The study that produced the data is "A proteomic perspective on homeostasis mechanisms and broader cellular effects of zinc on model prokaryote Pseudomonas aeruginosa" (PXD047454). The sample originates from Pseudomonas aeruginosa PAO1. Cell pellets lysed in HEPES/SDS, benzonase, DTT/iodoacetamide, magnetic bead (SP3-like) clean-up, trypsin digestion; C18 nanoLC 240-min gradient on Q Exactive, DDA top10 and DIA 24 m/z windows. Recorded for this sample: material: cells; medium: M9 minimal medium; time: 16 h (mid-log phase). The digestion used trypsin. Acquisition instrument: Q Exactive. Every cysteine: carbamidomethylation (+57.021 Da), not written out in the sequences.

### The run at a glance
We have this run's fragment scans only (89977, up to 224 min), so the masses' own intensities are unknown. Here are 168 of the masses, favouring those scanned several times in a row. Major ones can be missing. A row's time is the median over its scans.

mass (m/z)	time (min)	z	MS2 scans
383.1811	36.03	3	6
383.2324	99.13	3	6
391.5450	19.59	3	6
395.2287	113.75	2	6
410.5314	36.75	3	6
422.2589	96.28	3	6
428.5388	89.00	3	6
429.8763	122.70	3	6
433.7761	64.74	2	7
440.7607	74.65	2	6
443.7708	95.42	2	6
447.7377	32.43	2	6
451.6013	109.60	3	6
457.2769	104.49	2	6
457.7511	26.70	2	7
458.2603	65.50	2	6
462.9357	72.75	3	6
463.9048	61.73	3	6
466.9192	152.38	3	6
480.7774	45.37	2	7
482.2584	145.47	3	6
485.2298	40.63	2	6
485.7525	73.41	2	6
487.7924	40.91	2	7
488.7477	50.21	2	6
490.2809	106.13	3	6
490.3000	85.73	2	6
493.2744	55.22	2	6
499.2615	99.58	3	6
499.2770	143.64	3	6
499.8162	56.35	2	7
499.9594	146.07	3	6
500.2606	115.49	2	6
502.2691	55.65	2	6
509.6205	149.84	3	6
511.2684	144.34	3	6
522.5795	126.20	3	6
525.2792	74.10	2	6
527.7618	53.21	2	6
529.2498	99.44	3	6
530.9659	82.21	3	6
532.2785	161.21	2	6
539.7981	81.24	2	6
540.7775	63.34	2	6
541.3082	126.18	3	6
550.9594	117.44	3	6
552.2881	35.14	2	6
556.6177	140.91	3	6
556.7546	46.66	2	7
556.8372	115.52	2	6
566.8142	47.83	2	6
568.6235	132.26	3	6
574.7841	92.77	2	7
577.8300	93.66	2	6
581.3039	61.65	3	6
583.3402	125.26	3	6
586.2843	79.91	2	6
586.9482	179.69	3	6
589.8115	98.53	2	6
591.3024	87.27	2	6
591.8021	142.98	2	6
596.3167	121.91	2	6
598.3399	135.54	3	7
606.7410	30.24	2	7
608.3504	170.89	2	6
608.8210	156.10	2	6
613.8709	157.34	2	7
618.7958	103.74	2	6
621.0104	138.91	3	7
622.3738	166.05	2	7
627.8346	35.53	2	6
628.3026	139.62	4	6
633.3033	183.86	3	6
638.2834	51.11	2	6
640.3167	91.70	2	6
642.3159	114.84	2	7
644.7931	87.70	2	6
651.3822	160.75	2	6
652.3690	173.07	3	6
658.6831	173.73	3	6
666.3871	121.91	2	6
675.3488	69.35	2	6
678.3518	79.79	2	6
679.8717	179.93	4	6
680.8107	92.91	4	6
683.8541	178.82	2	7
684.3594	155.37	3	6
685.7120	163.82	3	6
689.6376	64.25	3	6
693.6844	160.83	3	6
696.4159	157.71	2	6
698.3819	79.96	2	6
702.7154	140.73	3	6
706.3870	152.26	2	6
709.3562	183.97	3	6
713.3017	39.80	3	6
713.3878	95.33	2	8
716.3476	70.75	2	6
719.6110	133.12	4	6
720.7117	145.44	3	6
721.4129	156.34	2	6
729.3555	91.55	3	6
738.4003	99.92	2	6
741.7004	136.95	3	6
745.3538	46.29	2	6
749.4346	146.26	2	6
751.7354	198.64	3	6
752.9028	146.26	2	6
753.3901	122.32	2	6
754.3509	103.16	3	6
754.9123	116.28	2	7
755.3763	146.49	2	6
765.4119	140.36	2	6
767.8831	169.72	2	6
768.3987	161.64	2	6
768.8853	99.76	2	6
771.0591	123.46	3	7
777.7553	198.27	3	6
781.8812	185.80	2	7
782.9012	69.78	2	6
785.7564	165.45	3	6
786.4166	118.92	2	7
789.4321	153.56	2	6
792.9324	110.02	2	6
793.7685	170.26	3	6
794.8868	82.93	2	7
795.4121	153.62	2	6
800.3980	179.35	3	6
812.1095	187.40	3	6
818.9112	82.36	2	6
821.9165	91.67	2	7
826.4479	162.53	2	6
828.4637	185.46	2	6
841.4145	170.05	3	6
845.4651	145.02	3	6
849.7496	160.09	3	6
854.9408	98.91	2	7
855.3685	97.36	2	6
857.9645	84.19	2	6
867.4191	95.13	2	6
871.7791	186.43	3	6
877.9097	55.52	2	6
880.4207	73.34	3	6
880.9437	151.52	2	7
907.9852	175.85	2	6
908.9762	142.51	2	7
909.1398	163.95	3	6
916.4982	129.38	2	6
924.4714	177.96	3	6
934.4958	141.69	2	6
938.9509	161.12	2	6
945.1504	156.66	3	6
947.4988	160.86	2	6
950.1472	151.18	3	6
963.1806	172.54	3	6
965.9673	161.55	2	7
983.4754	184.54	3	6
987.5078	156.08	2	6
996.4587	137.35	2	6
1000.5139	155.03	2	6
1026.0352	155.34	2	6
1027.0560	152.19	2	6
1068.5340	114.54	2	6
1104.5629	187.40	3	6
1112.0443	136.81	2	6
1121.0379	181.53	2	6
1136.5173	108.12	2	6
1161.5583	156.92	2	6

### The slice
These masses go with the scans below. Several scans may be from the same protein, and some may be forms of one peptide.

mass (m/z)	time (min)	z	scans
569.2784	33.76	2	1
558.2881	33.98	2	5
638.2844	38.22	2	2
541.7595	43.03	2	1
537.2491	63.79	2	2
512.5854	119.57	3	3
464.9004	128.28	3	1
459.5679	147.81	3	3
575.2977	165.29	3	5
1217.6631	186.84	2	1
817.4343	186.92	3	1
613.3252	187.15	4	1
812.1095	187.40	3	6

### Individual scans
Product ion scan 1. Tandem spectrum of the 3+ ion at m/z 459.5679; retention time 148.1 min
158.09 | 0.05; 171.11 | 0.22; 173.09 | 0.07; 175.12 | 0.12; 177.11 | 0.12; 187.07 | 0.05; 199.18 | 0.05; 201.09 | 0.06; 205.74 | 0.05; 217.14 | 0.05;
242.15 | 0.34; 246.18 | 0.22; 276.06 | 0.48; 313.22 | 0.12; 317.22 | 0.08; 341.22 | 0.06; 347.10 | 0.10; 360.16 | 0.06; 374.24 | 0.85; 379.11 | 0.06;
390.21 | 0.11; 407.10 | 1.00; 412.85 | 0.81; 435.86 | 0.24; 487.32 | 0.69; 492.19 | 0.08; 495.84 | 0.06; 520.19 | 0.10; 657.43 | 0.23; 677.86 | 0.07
Call: CDMIAEGIIGAVK (very high, 99%)
Protein: Succinate--CoA ligase [ADP-forming] subunit beta (sucC, P53593)
Peaks accounted for: {"171.11": "GI internal", "173.09": "AE-CO internal", "187.07": "EG internal", "201.09": "AE internal", "242.15": "IGA internal", "246.18": "y2+", "276.06": "b2+", "317.22": "y3+", "341.22": "GIIG internal", "360.16": "DMI internal", "374.24": "y4+", "379.11": "a3+", "407.10": "b3+", "487.32": "y5+", "492.19": "a4+", "520.19": "b4+", "657.43": "y7+"}

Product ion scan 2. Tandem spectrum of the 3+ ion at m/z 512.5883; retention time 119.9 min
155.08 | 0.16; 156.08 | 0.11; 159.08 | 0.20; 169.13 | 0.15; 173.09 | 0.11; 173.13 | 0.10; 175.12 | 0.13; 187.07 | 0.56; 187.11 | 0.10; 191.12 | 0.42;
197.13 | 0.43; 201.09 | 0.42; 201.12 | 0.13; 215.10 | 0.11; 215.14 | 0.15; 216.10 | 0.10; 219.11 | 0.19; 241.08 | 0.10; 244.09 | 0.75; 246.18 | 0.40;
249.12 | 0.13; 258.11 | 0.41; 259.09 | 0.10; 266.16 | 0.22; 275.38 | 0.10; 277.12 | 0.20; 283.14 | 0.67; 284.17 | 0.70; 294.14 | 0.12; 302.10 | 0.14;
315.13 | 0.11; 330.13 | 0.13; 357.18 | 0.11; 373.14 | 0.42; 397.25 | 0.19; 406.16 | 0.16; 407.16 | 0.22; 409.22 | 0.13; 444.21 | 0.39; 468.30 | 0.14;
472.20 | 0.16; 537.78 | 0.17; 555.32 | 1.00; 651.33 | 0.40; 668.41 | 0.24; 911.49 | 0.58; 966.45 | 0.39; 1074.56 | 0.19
Call: GGEAFYDQISALHK (very high, 99%)
Protein: Replication-associated recombination protein A (PA2613, Q9I0M5)
Peaks accounted for: {"216.10": "a3+", "244.09": "b3+", "258.11": "GEA internal", "266.16": "y2-H2O+", "284.17": "y2+", "315.13": "b4+", "357.18": "DQI internal", "397.25": "y3+", "407.16": "YDQ internal", "409.22": "SALH internal", "444.21": "DQIS internal", "468.30": "y4+", "537.78": "y9++", "555.32": "y5+", "668.41": "y6+", "911.49": "y8+", "1074.56": "y9+"}

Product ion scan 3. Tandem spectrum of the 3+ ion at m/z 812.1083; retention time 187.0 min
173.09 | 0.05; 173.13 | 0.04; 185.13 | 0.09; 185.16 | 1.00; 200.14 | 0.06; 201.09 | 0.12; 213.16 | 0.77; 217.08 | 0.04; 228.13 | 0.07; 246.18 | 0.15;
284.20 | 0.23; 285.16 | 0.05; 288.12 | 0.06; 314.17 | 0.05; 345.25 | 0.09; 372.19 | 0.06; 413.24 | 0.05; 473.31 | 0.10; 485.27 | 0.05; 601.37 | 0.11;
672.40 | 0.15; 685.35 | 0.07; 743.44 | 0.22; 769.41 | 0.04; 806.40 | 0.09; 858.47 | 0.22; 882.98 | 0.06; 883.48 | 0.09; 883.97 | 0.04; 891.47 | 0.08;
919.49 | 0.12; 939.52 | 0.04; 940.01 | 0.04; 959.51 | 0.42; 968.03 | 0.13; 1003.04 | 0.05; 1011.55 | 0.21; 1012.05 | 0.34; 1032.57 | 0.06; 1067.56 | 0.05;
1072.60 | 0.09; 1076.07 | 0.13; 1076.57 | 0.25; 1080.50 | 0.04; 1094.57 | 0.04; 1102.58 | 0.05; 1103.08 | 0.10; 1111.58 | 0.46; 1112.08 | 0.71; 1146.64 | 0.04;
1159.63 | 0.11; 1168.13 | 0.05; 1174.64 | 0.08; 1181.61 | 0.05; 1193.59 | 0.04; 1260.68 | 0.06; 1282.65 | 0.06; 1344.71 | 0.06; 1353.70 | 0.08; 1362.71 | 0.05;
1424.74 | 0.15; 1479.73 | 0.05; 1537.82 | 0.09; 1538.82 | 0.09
Call: not identified

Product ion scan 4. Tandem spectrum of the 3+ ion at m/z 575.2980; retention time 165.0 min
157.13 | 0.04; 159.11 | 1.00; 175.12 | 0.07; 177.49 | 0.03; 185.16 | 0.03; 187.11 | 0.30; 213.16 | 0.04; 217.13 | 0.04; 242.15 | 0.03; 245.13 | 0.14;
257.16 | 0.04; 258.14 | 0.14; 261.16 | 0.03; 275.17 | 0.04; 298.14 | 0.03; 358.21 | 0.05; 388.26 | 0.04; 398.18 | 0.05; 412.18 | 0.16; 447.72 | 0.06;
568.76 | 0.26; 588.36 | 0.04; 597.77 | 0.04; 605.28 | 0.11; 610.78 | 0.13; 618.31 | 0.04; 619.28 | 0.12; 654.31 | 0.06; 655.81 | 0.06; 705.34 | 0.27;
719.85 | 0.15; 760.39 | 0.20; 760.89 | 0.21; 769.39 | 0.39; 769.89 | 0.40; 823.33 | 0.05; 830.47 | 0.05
Call: FGAGRESGFIYHRAR (low, 50%)
Protein: TIGR03747 family integrating conjugative element membrane protein (A0A6F8PA73), if the peptide is right
Peaks accounted for: {"175.12": "y1+", "245.13": "b5++", "618.31": "y10++", "705.34": "b7+", "760.39": "y13++", "760.89": "y13++ 13C"}

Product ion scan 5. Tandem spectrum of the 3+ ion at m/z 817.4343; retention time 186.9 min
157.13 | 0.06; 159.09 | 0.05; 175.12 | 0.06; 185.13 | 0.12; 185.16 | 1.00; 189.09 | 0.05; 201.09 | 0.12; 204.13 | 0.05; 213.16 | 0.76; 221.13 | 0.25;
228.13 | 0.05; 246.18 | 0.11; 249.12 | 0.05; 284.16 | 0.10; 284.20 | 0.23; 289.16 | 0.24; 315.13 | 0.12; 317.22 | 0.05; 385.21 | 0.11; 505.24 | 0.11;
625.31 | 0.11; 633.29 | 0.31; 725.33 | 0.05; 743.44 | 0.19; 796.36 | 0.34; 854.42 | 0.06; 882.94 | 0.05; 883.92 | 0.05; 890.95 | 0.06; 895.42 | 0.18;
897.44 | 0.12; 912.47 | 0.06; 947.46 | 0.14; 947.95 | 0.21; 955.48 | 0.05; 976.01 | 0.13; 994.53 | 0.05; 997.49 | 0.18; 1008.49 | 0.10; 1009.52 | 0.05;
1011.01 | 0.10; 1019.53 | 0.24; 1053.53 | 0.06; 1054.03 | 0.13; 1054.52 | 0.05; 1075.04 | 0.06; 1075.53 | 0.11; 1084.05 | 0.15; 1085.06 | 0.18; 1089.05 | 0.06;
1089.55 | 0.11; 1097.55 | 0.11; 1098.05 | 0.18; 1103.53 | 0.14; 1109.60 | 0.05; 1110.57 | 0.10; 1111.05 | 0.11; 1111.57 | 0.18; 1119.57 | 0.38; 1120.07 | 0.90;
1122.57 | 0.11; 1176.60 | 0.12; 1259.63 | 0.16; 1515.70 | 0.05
Call: VLAESGLNIIAATSLTDAAQQVVK and a potassium ion in place of a proton (+37.956 Da), position not fixed by the fragments (low, 40%)
Protein: Succinate--CoA ligase [ADP-forming] subunit beta (sucC, P53593), if the peptide is right
Peaks accounted for: {"185.16": "a2+", "213.16": "b2+", "246.18": "y2+", "284.20": "b3+", "743.44": "y7+", "976.01": "y19++", "1019.53": "y20++", "1075.04": "y21-H2O++", "1075.53": "y21-NH3++", "1084.05": "y21++", "1111.05": "y22-NH3++", "1119.57": "y22++", "1120.07": "y22++ 13C"}

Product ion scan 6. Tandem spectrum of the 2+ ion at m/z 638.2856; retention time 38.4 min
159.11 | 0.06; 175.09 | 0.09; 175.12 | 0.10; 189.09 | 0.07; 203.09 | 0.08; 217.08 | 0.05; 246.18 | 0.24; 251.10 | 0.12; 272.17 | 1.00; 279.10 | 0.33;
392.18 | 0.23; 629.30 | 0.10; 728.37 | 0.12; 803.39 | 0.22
Call: MASEEVGNADPR (high, 90%)
Protein: Replication-associated recombination protein A (PA2613, Q9I0M5)
Peaks accounted for: {"175.09": "a2+", "175.12": "y1+", "189.09": "SE-CO internal", "203.09": "b2+", "217.08": "SE internal", "272.17": "y2+", "629.30": "y6+", "728.37": "y7+"}

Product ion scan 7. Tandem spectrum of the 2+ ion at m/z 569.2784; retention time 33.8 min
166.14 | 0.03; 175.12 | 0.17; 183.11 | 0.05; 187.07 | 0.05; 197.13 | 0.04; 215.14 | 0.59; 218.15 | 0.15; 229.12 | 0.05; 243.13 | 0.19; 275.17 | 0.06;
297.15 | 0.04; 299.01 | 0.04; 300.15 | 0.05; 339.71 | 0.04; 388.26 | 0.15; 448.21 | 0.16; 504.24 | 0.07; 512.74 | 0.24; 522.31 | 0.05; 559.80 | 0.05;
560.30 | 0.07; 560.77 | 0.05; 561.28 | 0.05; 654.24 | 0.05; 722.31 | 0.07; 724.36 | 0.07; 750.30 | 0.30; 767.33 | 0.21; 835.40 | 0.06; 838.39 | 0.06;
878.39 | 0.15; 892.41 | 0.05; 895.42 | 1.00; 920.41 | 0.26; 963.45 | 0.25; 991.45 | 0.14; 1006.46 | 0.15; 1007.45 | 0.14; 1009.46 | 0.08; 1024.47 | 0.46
Call: LEGNNAELGAK plus a sodium ion in place of a proton (+21.982 Da), site not determined (high, 90%)
Protein: Succinate--CoA ligase [ADP-forming] subunit beta (sucC, P53593)
Peaks accounted for: {"187.07": "EG internal", "215.14": "a2+", "218.15": "y2+", "243.13": "b2+", "275.17": "y3+", "300.15": "b3+", "388.26": "y4+", "448.21": "y9++", "512.74": "y10++", "560.77": "prec-NH3++", "722.31": "a7+", "724.36": "y7+", "750.30": "b7+", "878.39": "y9-NH3+", "892.41": "a9+", "895.42": "y9+", "920.41": "b9+", "963.45": "a10+", "991.45": "b10+", "1006.46": "y10-H2O+", "1024.47": "y10+"}

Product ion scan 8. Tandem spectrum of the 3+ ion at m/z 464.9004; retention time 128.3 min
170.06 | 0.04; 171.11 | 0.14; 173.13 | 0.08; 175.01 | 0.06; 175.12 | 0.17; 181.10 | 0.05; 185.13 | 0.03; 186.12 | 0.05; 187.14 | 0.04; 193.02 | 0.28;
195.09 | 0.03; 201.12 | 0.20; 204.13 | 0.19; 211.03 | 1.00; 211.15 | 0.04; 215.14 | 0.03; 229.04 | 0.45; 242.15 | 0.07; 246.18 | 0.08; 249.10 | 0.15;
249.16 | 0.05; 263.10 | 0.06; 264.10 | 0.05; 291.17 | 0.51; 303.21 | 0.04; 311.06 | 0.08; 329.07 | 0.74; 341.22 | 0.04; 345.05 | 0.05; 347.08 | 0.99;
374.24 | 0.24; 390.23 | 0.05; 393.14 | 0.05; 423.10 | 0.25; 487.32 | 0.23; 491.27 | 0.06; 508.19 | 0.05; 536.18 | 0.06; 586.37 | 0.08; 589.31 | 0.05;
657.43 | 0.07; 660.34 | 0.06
Relative to scan 1, the neutral mass is about 16.00 Da heavier. Shared peaks include that scan's y2+, y4+, y5+ and y7+. Moved by the same mass: that scan's b3+ to 423.10, b4+ to 536.18.
Call: CDM[Oxidation]IAEGIIGAVK (high, 90%)
Protein: Succinate--CoA ligase [ADP-forming] subunit beta (sucC, P53593)
Peaks accounted for: {"246.18": "y2+", "374.24": "y4+", "423.10": "b3+", "487.32": "y5+", "508.19": "a4+", "536.18": "b4+", "657.43": "y7+"}

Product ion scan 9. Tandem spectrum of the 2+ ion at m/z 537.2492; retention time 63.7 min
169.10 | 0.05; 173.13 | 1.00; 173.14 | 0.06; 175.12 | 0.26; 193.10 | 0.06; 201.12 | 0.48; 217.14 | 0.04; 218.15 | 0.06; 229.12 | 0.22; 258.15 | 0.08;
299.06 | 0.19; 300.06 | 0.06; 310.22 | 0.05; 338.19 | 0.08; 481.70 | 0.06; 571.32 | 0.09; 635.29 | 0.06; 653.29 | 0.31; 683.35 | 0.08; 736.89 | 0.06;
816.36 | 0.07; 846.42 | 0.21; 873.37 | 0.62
Call: SLGYGEEYR (very high, 99%)
Protein: Replication-associated recombination protein A (PA2613, Q9I0M5)
Peaks accounted for: {"173.13": "a2+", "175.12": "y1+", "201.12": "b2+", "258.15": "b3+", "338.19": "y2+", "635.29": "y5-H2O+", "653.29": "y5+", "816.36": "y6+", "873.37": "y7+"}

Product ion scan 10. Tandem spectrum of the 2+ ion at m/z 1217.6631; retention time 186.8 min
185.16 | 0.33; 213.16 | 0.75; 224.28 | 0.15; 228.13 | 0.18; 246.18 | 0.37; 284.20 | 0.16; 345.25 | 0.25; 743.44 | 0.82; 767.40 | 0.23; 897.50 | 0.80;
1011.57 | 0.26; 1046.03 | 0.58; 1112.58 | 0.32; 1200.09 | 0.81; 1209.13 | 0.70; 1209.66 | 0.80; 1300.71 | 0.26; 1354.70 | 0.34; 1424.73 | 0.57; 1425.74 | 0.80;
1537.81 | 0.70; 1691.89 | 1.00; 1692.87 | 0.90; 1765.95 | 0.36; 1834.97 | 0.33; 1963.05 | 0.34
Call: VLAESGLNIIAATSLTDAAQQVVK, carrying a sodium ion in place of a proton (+21.982 Da) at an undetermined site (low, 40%)
Protein: Succinate--CoA ligase [ADP-forming] subunit beta (sucC, P53593), if the peptide is right
Peaks accounted for: {"185.16": "a2+", "213.16": "b2+", "228.13": "LN internal", "246.18": "y2+", "284.20": "b3+", "345.25": "y3+", "743.44": "y7+", "767.40": "b8-NH3+", "897.50": "b9+", "1209.13": "prec-NH3++", "1424.73": "y14+", "1425.74": "y14+ 13C", "1537.81": "y15+", "1691.89": "b17+"}

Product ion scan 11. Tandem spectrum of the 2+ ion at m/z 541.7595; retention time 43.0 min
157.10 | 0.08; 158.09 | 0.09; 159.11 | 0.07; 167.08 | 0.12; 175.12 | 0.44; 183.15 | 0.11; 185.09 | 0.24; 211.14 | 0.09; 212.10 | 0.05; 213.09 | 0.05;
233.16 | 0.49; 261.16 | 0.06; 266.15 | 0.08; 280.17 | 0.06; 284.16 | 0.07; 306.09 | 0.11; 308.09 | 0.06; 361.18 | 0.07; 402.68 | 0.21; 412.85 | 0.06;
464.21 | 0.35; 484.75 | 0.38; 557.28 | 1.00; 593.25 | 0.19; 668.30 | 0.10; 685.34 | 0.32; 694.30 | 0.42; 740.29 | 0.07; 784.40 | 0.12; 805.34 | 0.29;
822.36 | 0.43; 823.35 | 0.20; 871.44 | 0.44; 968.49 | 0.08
Call: LFQTESSDR (very high, 99%)
Protein: Trk system potassium uptake protein (trkH, Q9HZ30)
Peaks accounted for: {"158.09": "y1-NH3+", "175.12": "y1+", "233.16": "a2+", "261.16": "b2+", "402.68": "y7-H2O++", "464.21": "y4+", "593.25": "y5+", "694.30": "y6+", "805.34": "y7-NH3+", "822.36": "y7+"}
Probable second peptide in the scan: LPSVQPNNGR, charge 2, m/z 541.29; its peaks: b2+ 211.14, y5+ 557.28, y6+ 685.34, y8+ 871.44, y9+ 968.49

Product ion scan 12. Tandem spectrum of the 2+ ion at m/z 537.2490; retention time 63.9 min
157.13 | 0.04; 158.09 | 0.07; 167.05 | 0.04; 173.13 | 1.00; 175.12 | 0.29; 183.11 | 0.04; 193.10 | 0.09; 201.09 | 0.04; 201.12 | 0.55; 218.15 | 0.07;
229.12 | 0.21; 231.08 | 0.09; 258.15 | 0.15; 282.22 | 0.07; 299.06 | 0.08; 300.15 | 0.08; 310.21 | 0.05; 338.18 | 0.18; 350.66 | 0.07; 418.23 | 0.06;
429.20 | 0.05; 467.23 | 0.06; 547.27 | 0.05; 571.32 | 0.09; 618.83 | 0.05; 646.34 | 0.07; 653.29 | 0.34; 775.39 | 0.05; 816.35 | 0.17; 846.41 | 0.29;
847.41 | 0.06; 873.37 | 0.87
The same precursor as scan 9 and at about the same time. Shared peaks include scan 9's b2+, b3+, y1+, y2+, y5+, y6+ and y7+.
Call: SLGYGEEYR (very high, 99%)
Protein: Replication-associated recombination protein A (PA2613, Q9I0M5)
Peaks accounted for: {"158.09": "y1-NH3+", "173.13": "a2+", "175.12": "y1+", "183.11": "b2-H2O+", "201.12": "b2+", "258.15": "b3+", "338.18": "y2+", "467.23": "y3+", "653.29": "y5+", "816.35": "y6+", "873.37": "y7+"}

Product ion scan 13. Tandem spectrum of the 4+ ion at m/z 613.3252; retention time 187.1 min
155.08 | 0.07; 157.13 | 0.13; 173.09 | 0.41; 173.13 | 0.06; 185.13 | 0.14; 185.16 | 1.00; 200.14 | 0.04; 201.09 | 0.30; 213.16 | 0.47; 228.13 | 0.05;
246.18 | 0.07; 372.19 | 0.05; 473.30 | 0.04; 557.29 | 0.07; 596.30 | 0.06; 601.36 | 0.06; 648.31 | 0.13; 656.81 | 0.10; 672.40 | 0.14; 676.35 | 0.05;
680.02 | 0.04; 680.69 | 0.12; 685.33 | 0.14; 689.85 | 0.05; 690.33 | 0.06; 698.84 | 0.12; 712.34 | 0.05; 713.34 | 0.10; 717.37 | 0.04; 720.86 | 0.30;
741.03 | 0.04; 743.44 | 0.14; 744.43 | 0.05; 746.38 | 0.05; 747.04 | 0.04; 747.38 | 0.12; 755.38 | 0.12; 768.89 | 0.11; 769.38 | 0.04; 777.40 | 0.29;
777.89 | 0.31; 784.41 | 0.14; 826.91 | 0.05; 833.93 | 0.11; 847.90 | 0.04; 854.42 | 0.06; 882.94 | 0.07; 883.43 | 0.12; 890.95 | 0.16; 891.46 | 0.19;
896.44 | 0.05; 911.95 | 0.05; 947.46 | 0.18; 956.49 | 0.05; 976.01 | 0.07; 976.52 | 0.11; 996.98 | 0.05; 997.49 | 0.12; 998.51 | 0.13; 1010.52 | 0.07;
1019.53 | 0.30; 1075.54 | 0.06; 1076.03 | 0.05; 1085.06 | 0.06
Call: VLAESGLNIIAATSLTDAAQQVVK and a calcium ion in place of two protons (+37.947 Da), position not fixed by the fragments (high, 90%)
Protein: Succinate--CoA ligase [ADP-forming] subunit beta (sucC, P53593)
Peaks accounted for: {"155.08": "AT-H2O internal", "157.13": "LA-CO internal", "173.09": "AT internal", "173.13": "y3++", "185.13": "LA internal", "185.16": "a2+", "200.14": "LN-CO internal", "201.09": "AE internal", "213.16": "b2+", "228.13": "LN internal", "246.18": "y2+", "372.19": "SGLN internal", "473.30": "y4+", "557.29": "b6+", "601.36": "y5+", "672.40": "y6+", "685.33": "y13++", "712.34": "y14-NH3++", "720.86": "y14++", "743.44": "y7+", "768.89": "y15-NH3++", "777.40": "y15++", "777.89": "y15++ 13C", "784.41": "b8+", "833.93": "y16++", "890.95": "y17++", "891.46": "y17++ 13C", "976.01": "y19++", "976.52": "y19++ 13C", "1010.52": "y20-H2O++", "1019.53": "y20++", "1075.54": "y21-NH3++"}

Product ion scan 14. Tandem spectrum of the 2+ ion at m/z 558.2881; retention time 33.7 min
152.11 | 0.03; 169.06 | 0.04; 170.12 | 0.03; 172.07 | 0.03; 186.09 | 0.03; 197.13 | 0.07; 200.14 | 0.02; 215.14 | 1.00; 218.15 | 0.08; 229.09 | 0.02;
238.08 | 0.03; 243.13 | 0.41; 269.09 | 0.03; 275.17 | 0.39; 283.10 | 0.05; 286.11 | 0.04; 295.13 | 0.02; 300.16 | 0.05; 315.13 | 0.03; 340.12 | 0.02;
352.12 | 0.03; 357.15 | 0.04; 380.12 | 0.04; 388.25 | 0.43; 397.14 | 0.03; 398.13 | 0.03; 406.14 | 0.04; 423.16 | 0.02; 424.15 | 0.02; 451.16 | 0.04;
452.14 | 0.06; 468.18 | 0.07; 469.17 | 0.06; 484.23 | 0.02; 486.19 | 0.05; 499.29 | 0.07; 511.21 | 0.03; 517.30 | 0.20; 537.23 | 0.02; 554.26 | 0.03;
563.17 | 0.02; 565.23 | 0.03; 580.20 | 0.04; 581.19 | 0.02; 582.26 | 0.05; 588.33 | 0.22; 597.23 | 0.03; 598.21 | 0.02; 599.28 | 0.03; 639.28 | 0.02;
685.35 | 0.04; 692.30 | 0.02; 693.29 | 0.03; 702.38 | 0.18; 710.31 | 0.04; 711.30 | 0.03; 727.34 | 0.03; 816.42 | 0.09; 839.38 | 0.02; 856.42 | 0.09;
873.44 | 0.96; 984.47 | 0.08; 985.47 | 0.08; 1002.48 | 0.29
Against scan 7, the neutral mass is about 21.98 Da lighter. Shared peaks include scan 7's b2+, b3+, y2+, y3+ and y4+. Shifted by that mass: that scan's y7+ to 702.38, y9+ to 873.44, y10+ to 1002.48.
Call: LEGNNAELGAK (very high, 99%)
Protein: Succinate--CoA ligase [ADP-forming] subunit beta (sucC, P53593)
Peaks accounted for: {"172.07": "GN internal", "186.09": "NA internal", "200.14": "y2-H2O+", "215.14": "a2+", "218.15": "y2+", "229.09": "NN internal", "243.13": "b2+", "275.17": "y3+", "286.11": "GNN internal", "300.16": "b3+", "315.13": "NAE internal", "357.15": "GNNA internal", "388.25": "y4+", "499.29": "y5-H2O+", "511.21": "b5-NH3+", "517.30": "y5+", "582.26": "b6-NH3+", "588.33": "y6+", "599.28": "b6+", "685.35": "y7-NH3+", "702.38": "y7+", "710.31": "b7-H2O+", "816.42": "y8+", "856.42": "y9-NH3+", "873.44": "y9+", "984.47": "y10-H2O+", "985.47": "y10-NH3+", "1002.48": "y10+"}

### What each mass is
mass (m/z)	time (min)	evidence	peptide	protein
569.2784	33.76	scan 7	LEGNNAELGAK with a sodium ion in place of a proton (+21.982 Da) (unlocalised)	sucC
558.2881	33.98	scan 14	LEGNNAELGAK	sucC
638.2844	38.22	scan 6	MASEEVGNADPR	Replication-associated recombination protein A (Q9I0M5)
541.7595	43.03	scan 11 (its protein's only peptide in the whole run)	LFQTESSDR	trkH (rests on one peptide)
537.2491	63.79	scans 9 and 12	SLGYGEEYR	Replication-associated recombination protein A (Q9I0M5)
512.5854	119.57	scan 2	GGEAFYDQISALHK	Replication-associated recombination protein A (Q9I0M5)
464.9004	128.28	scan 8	CDM[Oxidation]IAEGIIGAVK	sucC
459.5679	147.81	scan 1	CDMIAEGIIGAVK	sucC
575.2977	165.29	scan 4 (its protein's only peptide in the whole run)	FGAGRESGFIYHRAR (uncertain)	TIGR03747 family integrating conjugative element membrane protein (A0A6F8PA73), if the peptide is right (rests on one peptide)
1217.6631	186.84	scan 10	VLAESGLNIIAATSLTDAAQQVVK and a sodium ion in place of a proton (+21.982 Da), position not fixed by the fragments (only a guess)	sucC, if the peptide is right
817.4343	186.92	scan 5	VLAESGLNIIAATSLTDAAQQVVK with a potassium ion in place of a proton (+37.956 Da) (unlocalised) (only a guess)	sucC, if the peptide is right
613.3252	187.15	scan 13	VLAESGLNIIAATSLTDAAQQVVK, carrying a calcium ion in place of two protons (+37.947 Da) at an undetermined site	sucC
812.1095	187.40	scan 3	unknown	-

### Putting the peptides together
- Scans 1, 7, 8, 13 and 14: 3 peptides of Succinate--CoA ligase [ADP-forming] subunit beta (sucC, P53593). These scans cover residues 325-337 and 349-383 of its 388 residues. Scans 5 and 10 may belong here too.
- Scans 2, 6, 9 and 12: 3 peptides of Replication-associated recombination protein A (PA2613, Q9I0M5). These scans cover residues 244-257, 291-302 and 375-383 of its 441 residues.